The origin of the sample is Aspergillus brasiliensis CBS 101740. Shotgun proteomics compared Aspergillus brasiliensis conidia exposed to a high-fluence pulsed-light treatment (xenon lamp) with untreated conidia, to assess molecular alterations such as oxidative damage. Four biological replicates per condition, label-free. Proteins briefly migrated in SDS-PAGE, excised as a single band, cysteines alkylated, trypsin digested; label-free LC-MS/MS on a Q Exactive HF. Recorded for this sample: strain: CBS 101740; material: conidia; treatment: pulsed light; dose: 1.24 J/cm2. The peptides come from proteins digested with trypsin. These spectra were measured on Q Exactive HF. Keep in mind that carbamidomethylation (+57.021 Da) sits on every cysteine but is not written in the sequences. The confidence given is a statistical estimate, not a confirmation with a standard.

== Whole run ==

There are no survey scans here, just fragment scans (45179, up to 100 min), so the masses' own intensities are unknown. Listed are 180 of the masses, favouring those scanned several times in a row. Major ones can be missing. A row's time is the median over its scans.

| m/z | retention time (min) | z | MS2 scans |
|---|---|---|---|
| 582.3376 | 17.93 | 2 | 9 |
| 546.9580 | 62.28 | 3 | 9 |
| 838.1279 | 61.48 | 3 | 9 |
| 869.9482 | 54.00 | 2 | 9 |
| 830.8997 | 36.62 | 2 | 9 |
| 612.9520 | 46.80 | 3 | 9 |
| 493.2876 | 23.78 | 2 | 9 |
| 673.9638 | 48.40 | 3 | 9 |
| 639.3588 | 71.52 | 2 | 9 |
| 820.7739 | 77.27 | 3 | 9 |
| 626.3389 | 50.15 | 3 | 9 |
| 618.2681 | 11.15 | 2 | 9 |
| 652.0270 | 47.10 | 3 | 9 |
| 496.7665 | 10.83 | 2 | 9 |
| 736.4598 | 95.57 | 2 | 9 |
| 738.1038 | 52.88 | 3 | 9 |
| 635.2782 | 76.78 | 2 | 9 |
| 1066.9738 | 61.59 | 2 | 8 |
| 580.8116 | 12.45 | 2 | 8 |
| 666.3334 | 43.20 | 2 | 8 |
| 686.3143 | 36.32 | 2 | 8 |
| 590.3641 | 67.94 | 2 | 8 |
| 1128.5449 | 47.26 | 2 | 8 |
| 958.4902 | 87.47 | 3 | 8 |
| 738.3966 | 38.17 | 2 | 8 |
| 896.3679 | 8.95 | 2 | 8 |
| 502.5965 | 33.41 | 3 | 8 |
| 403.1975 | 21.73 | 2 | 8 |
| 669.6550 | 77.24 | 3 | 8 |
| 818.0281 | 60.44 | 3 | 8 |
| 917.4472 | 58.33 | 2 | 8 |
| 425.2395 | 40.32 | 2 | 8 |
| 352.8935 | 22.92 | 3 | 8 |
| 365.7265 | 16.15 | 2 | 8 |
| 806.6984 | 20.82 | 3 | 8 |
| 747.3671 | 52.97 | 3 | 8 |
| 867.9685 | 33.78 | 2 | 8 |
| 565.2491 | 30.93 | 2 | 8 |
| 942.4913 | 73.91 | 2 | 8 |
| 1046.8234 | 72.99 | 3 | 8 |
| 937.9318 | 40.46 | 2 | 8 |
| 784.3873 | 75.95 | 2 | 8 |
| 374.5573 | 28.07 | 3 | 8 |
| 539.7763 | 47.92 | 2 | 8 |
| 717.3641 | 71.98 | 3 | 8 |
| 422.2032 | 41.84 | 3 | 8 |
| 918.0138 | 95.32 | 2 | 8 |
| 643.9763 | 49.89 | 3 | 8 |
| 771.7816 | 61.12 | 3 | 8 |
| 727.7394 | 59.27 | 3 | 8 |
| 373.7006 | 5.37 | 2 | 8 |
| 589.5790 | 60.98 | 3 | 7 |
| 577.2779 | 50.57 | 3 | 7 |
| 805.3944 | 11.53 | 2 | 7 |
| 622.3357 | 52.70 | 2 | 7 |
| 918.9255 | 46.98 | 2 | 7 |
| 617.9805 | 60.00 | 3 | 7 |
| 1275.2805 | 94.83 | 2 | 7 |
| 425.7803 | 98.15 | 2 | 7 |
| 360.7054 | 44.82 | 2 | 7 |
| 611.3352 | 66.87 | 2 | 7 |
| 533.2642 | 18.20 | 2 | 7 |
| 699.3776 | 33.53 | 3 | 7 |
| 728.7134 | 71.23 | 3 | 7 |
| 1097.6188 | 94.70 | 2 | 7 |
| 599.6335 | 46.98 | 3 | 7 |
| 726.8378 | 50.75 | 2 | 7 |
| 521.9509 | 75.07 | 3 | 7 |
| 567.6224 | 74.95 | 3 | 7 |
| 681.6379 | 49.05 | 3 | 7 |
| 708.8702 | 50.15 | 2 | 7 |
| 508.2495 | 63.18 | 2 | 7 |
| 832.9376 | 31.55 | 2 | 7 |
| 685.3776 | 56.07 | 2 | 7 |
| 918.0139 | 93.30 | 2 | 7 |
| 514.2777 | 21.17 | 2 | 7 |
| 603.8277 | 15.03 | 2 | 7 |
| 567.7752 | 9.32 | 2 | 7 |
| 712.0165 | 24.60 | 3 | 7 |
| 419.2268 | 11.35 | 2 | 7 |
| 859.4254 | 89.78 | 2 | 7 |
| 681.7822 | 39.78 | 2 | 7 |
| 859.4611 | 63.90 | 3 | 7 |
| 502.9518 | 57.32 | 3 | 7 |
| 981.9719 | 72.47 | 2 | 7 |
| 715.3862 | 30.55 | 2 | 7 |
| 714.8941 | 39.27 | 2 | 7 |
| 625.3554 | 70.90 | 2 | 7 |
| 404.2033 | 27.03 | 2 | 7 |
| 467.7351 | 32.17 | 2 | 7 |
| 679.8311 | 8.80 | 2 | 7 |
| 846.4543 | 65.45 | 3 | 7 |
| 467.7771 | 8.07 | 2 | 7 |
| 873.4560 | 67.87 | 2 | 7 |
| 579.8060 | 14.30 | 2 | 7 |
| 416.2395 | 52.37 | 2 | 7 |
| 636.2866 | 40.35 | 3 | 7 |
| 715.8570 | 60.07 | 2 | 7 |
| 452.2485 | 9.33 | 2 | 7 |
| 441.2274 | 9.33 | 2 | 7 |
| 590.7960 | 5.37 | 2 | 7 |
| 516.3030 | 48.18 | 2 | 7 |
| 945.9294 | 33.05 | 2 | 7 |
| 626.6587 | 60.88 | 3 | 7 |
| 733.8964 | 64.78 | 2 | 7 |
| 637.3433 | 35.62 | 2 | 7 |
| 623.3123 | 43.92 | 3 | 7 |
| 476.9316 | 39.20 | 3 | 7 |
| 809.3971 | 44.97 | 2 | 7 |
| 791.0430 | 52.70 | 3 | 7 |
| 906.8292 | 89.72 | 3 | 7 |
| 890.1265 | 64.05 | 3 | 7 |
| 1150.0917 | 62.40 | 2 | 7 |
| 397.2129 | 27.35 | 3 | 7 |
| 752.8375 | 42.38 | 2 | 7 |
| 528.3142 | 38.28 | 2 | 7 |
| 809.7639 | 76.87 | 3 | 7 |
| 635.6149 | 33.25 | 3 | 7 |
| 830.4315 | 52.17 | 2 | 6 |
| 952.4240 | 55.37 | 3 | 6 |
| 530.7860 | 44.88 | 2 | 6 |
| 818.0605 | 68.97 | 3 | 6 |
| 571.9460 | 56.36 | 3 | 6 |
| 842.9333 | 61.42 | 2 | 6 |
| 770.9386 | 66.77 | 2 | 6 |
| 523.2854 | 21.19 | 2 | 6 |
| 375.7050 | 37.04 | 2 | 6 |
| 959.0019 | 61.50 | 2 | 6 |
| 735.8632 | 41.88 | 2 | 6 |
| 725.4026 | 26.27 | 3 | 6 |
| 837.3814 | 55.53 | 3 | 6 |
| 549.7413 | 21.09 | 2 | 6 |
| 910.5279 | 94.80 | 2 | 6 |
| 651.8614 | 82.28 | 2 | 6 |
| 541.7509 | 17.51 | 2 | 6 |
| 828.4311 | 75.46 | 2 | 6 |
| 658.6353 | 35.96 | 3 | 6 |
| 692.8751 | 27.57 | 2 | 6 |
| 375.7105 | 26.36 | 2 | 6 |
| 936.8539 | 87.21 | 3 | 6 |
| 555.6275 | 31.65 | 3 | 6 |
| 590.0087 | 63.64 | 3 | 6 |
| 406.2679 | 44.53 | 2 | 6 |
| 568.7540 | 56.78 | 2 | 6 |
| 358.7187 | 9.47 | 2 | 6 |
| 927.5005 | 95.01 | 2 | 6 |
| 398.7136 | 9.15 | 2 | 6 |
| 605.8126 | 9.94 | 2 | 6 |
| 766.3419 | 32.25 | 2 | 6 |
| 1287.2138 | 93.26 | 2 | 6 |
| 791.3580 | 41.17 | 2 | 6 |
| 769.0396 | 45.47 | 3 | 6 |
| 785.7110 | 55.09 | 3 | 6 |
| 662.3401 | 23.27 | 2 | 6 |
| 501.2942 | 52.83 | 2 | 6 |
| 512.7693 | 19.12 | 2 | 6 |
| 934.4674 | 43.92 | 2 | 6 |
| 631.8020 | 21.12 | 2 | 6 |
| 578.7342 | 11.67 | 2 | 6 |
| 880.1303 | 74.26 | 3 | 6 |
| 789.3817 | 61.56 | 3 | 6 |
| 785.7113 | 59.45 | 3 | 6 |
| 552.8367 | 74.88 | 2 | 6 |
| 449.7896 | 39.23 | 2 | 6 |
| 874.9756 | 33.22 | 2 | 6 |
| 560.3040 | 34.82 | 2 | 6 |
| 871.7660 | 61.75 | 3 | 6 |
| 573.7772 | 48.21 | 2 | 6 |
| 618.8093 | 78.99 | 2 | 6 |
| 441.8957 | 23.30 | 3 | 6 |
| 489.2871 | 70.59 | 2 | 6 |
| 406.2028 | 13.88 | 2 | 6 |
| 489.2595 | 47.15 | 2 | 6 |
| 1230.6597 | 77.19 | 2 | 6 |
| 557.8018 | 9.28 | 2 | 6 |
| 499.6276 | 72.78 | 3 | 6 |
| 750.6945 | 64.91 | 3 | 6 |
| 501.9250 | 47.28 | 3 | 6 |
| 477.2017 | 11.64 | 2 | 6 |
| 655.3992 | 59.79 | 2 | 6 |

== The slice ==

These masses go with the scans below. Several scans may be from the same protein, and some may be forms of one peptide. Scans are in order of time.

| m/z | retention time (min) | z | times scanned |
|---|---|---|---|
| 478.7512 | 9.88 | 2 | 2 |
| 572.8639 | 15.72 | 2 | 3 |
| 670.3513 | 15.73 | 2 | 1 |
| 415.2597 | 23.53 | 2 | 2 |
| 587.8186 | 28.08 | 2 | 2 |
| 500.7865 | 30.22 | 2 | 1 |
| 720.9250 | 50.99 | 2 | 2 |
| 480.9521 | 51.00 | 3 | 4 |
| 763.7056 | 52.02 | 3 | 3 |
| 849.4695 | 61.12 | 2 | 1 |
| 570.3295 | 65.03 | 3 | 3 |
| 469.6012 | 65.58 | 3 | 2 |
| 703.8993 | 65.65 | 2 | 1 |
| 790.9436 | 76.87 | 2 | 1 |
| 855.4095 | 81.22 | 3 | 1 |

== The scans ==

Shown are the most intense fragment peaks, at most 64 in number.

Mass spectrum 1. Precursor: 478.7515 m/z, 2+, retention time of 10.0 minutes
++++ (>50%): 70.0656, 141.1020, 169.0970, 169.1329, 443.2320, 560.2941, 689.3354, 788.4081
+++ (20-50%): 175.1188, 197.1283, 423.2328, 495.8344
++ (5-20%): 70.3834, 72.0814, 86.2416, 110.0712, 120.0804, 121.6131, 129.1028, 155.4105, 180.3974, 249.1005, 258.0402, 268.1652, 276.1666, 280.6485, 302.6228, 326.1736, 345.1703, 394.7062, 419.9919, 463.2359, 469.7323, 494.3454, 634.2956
Assignment: APVEHFTR, confident
Source protein: Short-chain dehydrogenase (ASPBRDRAFT_130005, A0A1L9UE14)
Annotated peaks: 70.0656 -> imm P | 72.0814 -> imm V | 110.0712 -> imm H | 120.0804 -> imm F | 141.1020 -> a2 | 169.0970 -> b2 | 169.1329 -> int PV-CO | 175.1188 -> y1 | 197.1283 -> int PV | 268.1652 -> b3 | 276.1666 -> y2 | 280.6485 -> y4^2+ | 326.1736 -> int PVE | 345.1703 -> y5^2+ | 394.7062 -> y6^2+ | 423.2328 -> y3 | 443.2320 -> y7^2+ | 560.2941 -> y4 | 689.3354 -> y5 | 788.4081 -> y6

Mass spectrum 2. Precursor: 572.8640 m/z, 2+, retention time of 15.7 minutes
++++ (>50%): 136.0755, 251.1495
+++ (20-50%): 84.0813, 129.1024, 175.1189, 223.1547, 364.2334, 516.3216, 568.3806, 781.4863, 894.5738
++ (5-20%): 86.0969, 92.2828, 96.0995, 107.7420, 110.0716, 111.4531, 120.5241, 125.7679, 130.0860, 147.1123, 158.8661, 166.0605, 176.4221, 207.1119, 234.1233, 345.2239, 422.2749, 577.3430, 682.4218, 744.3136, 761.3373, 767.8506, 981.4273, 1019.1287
Assignment: LHLVNPPVKK, confident
Source protein: DUF6699 domain-containing protein (ASPBRDRAFT_122521, A0A1L9UR25)
Annotated peaks: 84.0813 -> imm K-NH3 | 86.0969 -> imm L/I | 110.0716 -> imm H | 129.1024 -> y1-H2O | 130.0860 -> y1-NH3 | 147.1123 -> y1 | 223.1547 -> a2 | 251.1495 -> b2 | 364.2334 -> b3 | 422.2749 -> int PPVK | 516.3216 -> y9^2+ | 568.3806 -> y5 | 577.3430 -> b5 | 682.4218 -> y6 | 781.4863 -> y7 | 894.5738 -> y8

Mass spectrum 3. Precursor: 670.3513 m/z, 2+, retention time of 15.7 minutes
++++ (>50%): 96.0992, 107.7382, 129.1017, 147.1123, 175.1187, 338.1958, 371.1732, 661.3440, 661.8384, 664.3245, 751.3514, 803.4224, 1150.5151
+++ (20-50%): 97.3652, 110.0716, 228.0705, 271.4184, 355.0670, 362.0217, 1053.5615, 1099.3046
Assignment: no peptide assigned

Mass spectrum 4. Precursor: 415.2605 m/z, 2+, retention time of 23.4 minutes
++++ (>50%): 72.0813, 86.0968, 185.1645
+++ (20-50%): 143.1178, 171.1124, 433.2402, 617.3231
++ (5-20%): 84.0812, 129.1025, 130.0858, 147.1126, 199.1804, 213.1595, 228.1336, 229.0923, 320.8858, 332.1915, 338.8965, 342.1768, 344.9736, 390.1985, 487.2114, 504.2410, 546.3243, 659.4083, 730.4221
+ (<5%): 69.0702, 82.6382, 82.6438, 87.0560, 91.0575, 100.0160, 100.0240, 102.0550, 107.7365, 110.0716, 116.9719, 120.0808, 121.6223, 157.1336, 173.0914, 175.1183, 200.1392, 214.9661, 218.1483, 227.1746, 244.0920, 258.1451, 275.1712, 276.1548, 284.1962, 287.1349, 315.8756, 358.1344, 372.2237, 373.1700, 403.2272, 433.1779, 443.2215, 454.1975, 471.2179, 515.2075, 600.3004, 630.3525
Assignment: VALITGGAK, confident
Source protein: Short-chain dehydrogenase (ASPBRDRAFT_130005, A0A1L9UE14)
Annotated peaks: 72.0813 -> imm V | 84.0812 -> imm K-NH3 | 86.0968 -> imm L/I | 129.1025 -> y1-H2O | 130.0858 -> y1-NH3 | 143.1178 -> a2 | 147.1126 -> y1 | 171.1124 -> b2 | 199.1804 -> int LI-CO | 200.1392 -> y2-H2O | 218.1483 -> y2 | 227.1746 -> int LI | 258.1451 -> y3-NH3 | 275.1712 -> y3 | 284.1962 -> b3 | 287.1349 -> int TGGA | 332.1915 -> y4 | 433.2402 -> y5 | 546.3243 -> y6 | 659.4083 -> y7

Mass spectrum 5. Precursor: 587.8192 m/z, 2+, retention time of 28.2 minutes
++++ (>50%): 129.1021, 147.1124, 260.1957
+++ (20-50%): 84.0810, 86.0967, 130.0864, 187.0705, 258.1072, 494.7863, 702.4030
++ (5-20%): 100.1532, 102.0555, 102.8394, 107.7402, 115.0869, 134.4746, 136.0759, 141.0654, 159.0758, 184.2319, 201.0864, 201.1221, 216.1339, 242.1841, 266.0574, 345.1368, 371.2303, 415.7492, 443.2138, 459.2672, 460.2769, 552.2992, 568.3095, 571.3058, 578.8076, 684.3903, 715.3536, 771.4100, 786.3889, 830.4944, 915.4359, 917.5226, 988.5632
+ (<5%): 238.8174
Assignment: ADASKLEAELK, confident
Source protein: Short-chain dehydrogenase (ASPBRDRAFT_130005, A0A1L9UE14)
Annotated peaks: 84.0810 -> imm K-NH3 | 86.0967 -> imm L/I | 102.0555 -> imm E | 129.1021 -> y1-H2O | 130.0864 -> y1-NH3 | 147.1124 -> y1 | 159.0758 -> a2 | 187.0705 -> b2 | 201.0864 -> int EA | 216.1339 -> int SK | 242.1841 -> y2-H2O | 258.1072 -> b3 | 260.1957 -> y2 | 345.1368 -> b4 | 371.2303 -> y3-H2O | 415.7492 -> y7^2+ | 443.2138 -> int LEAE | 459.2672 -> y8^2+ | 460.2769 -> y4 | 494.7863 -> y9^2+ | 552.2992 -> y10^2+ | 568.3095 -> b6-H2O | 571.3058 -> y5-H2O | 578.8076 -> prec-H2O^2+ | 684.3903 -> y6-H2O | 702.4030 -> y6 | 715.3536 -> b7 | 786.3889 -> b8 | 830.4944 -> y7 | 915.4359 -> b9 | 917.5226 -> y8 | 988.5632 -> y9

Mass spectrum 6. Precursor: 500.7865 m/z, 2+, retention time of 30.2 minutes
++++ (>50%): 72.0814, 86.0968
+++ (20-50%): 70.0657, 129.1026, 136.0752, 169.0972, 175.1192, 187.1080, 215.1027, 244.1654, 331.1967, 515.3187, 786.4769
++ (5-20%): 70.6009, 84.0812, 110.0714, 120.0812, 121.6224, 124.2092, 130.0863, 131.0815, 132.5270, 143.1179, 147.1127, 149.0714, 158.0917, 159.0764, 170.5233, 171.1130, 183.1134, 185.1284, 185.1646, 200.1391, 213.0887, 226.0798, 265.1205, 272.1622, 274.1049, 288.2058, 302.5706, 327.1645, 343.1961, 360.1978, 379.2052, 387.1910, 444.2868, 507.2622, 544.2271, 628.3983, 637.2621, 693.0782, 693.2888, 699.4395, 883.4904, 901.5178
Assignment: VDSAIAISPK, confident
Source protein: DUF6699 domain-containing protein (ASPBRDRAFT_122521, A0A1L9UR25)
Annotated peaks: 70.0657 -> imm P | 72.0814 -> imm V | 84.0812 -> imm K-NH3 | 86.0968 -> imm L/I | 129.1026 -> y1-H2O | 130.0863 -> y1-NH3 | 131.0815 -> int SA-CO | 147.1127 -> y1 | 159.0764 -> int SA | 185.1284 -> int AI | 187.1080 -> a2 | 215.1027 -> b2 | 244.1654 -> y2 | 272.1622 -> int SAI | 274.1049 -> int DSA | 331.1967 -> y3 | 343.1961 -> int SAIA | 515.3187 -> y5 | 628.3983 -> y6 | 699.4395 -> y7 | 786.4769 -> y8 | 883.4904 -> y9-H2O

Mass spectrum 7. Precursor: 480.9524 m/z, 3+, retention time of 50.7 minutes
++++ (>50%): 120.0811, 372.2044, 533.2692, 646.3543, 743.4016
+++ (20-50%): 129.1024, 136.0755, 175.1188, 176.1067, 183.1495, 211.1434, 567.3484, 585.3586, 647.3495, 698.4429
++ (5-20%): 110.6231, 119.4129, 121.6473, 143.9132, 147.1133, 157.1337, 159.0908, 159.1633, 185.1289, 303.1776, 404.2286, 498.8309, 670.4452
Assignment: KIEITLPIETQR, confident
Source protein: DUF6699 domain-containing protein (ASPBRDRAFT_122521, A0A1L9UR25)
Annotated peaks: 175.1188 -> y1 | 183.1495 -> int LP-CO | 211.1434 -> int LP | 303.1776 -> y2 | 372.2044 -> y6^2+ | 404.2286 -> y3 | 533.2692 -> y4 | 567.3484 -> b5-H2O | 585.3586 -> b5 | 646.3543 -> y5 | 670.4452 -> a6 | 698.4429 -> b6 | 743.4016 -> y6

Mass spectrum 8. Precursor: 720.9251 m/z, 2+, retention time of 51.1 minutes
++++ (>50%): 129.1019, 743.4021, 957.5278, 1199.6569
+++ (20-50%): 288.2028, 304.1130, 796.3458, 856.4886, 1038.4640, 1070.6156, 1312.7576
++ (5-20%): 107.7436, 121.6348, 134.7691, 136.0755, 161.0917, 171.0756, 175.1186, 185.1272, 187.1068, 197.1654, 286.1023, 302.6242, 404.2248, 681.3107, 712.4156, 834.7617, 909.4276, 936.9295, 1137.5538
Same neutral mass as scan 7, at another charge and at about the same time. The peaks in common include that scan's y1, y3 and y6.
Assignment: KIEITLPIETQR, confident
Source protein: DUF6699 domain-containing protein (ASPBRDRAFT_122521, A0A1L9UR25)
Annotated peaks: 175.1186 -> y1 | 404.2248 -> y3 | 712.4156 -> prec-NH3^2+ | 743.4021 -> y6 | 856.4886 -> y7 | 957.5278 -> y8 | 1070.6156 -> y9 | 1199.6569 -> y10 | 1312.7576 -> y11
Likely interfering peptide: STDVEIDYDDIR/2 at m/z 720.83, with 288.2028 -> y2 | 304.1130 -> b3 | 796.3458 -> y6 | 909.4276 -> y7 | 1038.4640 -> y8

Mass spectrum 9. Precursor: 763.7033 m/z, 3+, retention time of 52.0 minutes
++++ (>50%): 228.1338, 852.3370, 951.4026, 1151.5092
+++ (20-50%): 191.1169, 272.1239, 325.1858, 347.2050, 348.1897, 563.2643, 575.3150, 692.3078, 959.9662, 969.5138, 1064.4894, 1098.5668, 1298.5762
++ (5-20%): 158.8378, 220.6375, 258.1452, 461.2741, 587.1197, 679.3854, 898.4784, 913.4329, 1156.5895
Assignment: KPITEISEAEYDSM[+15.9949]FAINSK, probable
Source protein: Short-chain dehydrogenase (ASPBRDRAFT_130005, A0A1L9UE14)
Annotated peaks: 258.1452 -> y5-NH3^2+ | 348.1897 -> y3 | 461.2741 -> y4 | 679.3854 -> y6 | 898.4784 -> b8 | 913.4329 -> y8 | 969.5138 -> b9 | 1098.5668 -> b10

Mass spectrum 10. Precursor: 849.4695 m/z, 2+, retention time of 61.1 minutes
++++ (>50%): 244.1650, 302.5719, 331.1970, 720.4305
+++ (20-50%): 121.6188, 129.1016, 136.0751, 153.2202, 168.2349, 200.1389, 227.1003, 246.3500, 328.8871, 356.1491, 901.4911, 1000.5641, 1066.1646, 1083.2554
Assignment: [+42.0106]-SEPLTKVDSAIAISPK, probable
Source protein: DUF6699 domain-containing protein (ASPBRDRAFT_122521, A0A1L9UR25)
Annotated peaks: 129.1016 -> y1-H2O | 244.1650 -> y2 | 331.1970 -> y3 | 356.1491 -> b3 | 720.4305 -> y14^2+ | 901.4911 -> y9 | 1000.5641 -> y10

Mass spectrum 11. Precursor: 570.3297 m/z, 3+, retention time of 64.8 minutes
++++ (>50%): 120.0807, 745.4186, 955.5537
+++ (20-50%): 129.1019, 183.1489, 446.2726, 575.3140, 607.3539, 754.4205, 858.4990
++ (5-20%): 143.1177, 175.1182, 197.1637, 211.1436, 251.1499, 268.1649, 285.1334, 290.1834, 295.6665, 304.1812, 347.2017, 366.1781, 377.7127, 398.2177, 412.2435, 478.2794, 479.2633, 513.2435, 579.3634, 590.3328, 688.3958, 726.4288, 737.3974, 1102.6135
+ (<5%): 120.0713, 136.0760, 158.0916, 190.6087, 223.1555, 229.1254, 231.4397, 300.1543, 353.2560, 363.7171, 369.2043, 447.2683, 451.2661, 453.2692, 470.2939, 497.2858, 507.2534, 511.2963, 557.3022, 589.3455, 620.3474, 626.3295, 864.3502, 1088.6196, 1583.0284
Assignment: KIDLHFPLGLEVTAR, confident
Source protein: DUF6699 domain-containing protein (ASPBRDRAFT_122521, A0A1L9UR25)
Annotated peaks: 120.0807 -> imm F | 158.0916 -> y1-NH3 | 175.1182 -> y1 | 183.1489 -> int PL-CO | 211.1436 -> int PL | 223.1555 -> int LH-CO | 229.1254 -> y2-NH3 | 251.1499 -> int LH | 268.1649 -> int PLG | 285.1334 -> int HF | 295.6665 -> b5-NH3^2+ | 300.1543 -> int GLE | 304.1812 -> b5^2+ | 347.2017 -> y3 | 366.1781 -> int DLH | 369.2043 -> b6-NH3^2+ | 377.7127 -> b6^2+ | 398.2177 -> int LHF | 446.2726 -> y4 | 453.2692 -> b4-NH3 | 470.2939 -> b4 | 478.2794 -> y9^2+ | 511.2963 -> b9^2+ | 513.2435 -> int DLHF | 557.3022 -> y5-H2O | 575.3140 -> y5 | 579.3634 -> a5 | 589.3455 -> b5-H2O | 590.3328 -> b5-NH3 | 607.3539 -> b5 | 620.3474 -> y11^2+ | 688.3958 -> y6 | 726.4288 -> a6 | 737.3974 -> b6-NH3 | 745.4186 -> y7 | 754.4205 -> b6 | 858.4990 -> y8 | 955.5537 -> y9 | 1102.6135 -> y10

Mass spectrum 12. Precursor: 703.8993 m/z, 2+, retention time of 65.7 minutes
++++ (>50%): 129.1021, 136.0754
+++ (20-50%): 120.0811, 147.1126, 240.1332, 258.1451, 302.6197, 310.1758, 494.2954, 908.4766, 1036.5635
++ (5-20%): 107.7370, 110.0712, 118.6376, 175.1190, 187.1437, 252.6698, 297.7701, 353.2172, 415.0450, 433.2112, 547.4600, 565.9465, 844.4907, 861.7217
Assignment: GVTIKDALDAIYK, confident
Source protein: DUF6699 domain-containing protein (ASPBRDRAFT_122521, A0A1L9UR25)
Annotated peaks: 129.1021 -> a2 | 136.0754 -> imm Y | 147.1126 -> y1 | 240.1332 -> b3-H2O | 258.1451 -> b3 | 310.1758 -> y2 | 353.2172 -> b4-H2O | 494.2954 -> y4 | 908.4766 -> y8 | 1036.5635 -> y9

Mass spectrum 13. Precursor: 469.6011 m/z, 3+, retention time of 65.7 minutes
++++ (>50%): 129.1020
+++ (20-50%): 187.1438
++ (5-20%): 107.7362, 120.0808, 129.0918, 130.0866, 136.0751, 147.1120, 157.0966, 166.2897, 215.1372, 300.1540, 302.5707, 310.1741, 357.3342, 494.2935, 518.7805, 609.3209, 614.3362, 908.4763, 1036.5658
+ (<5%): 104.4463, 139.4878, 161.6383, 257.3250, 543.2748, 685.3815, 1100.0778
Same neutral mass as scan 12, in a different charge state and at about the same time. The peaks in common include that scan's y1, y2, y4, y8 and y9.
Assignment: GVTIKDALDAIYK, confident
Source protein: DUF6699 domain-containing protein (ASPBRDRAFT_122521, A0A1L9UR25)
Annotated peaks: 129.1020 -> a2 | 130.0866 -> y1-NH3 | 136.0751 -> imm Y | 147.1120 -> y1 | 157.0966 -> b2 | 187.1438 -> int TI-CO | 215.1372 -> int TI | 300.1540 -> int DAL | 310.1741 -> y2 | 494.2935 -> y4 | 518.7805 -> y9^2+ | 609.3209 -> y5 | 685.3815 -> b7 | 908.4763 -> y8 | 1036.5658 -> y9

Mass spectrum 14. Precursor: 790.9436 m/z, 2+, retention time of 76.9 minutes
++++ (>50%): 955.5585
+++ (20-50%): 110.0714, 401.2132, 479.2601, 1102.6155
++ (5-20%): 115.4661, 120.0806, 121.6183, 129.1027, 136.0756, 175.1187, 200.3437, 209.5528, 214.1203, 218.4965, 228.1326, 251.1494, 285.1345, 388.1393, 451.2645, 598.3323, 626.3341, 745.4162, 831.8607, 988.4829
Compared with scan 11, this peptide measures about 128.09 Da lighter. Recurring here: scan 11's y1, y7, y9 and y10. Moved by the same mass: that scan's b5 to 479.2601 (b4 here), b6 to 626.3341 (b5 here).
Assignment: IDLHFPLGLEVTAR, probable
Source protein: DUF6699 domain-containing protein (ASPBRDRAFT_122521, A0A1L9UR25)
Annotated peaks: 110.0714 -> imm H | 120.0806 -> imm F | 175.1187 -> y1 | 251.1494 -> int LH | 285.1345 -> int HF | 451.2645 -> a4 | 479.2601 -> b4 | 598.3323 -> a5 | 626.3341 -> b5 | 745.4162 -> y7 | 955.5585 -> y9 | 1102.6155 -> y10

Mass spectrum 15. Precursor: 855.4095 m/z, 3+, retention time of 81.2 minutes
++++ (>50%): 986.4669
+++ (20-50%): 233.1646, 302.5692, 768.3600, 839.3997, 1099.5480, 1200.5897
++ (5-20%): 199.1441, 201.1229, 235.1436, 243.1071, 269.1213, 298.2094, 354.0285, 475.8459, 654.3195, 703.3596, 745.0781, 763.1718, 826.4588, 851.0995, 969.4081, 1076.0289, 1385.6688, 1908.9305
Assignment: FLCTEGAWITGQTIFANGGYTTR, probable
Source protein: Short-chain dehydrogenase (ASPBRDRAFT_130005, A0A1L9UE14)
Annotated peaks: 233.1646 -> a2 | 243.1071 -> int ANG | 654.3195 -> y6 | 768.3600 -> y7 | 839.3997 -> y8 | 986.4669 -> y9 | 1099.5480 -> y10 | 1200.5897 -> y11 | 1385.6688 -> y13

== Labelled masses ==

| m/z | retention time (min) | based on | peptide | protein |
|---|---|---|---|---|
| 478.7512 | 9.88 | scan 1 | APVEHFTR | Short-chain dehydrogenase (A0A1L9UE14) |
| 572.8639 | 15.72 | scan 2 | LHLVNPPVKK | DUF6699 domain-containing protein (A0A1L9UR25) |
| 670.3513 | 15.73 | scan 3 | unassigned | - |
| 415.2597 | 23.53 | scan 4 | VALITGGAK | Short-chain dehydrogenase (A0A1L9UE14) |
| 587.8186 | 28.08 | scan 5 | ADASKLEAELK | Short-chain dehydrogenase (A0A1L9UE14) |
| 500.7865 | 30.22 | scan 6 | VDSAIAISPK | DUF6699 domain-containing protein (A0A1L9UR25) |
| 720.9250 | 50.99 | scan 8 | KIEITLPIETQR | DUF6699 domain-containing protein (A0A1L9UR25) |
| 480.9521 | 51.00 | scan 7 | KIEITLPIETQR | DUF6699 domain-containing protein (A0A1L9UR25) |
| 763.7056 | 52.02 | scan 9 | KPITEISEAEYDSM[+15.9949]FAINSK | Short-chain dehydrogenase (A0A1L9UE14) |
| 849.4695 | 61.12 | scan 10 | [+42.0106]-SEPLTKVDSAIAISPK | DUF6699 domain-containing protein (A0A1L9UR25) |
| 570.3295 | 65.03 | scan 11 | KIDLHFPLGLEVTAR | DUF6699 domain-containing protein (A0A1L9UR25) |
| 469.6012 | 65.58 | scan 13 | GVTIKDALDAIYK | DUF6699 domain-containing protein (A0A1L9UR25) |
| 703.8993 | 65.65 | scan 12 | GVTIKDALDAIYK | DUF6699 domain-containing protein (A0A1L9UR25) |
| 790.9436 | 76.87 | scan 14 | IDLHFPLGLEVTAR | DUF6699 domain-containing protein (A0A1L9UR25) |
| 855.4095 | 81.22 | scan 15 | FLCTEGAWITGQTIFANGGYTTR | Short-chain dehydrogenase (A0A1L9UE14) |

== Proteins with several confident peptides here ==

- Scans 1, 4, 5, 9 and 15: 5 peptides of Short-chain dehydrogenase (ASPBRDRAFT_130005, A0A1L9UE14). These scans cover residues 7-15, 43-53, 101-120, 162-169 and 228-250 of its 250 residues.
- Scans 2, 6, 7, 8, 10, 11, 12, 13 and 14: 7 peptides of DUF6699 domain-containing protein (ASPBRDRAFT_122521, A0A1L9UR25). These scans cover residues 2-17, 50-61, 81-104 and 108-120 of its 174 residues.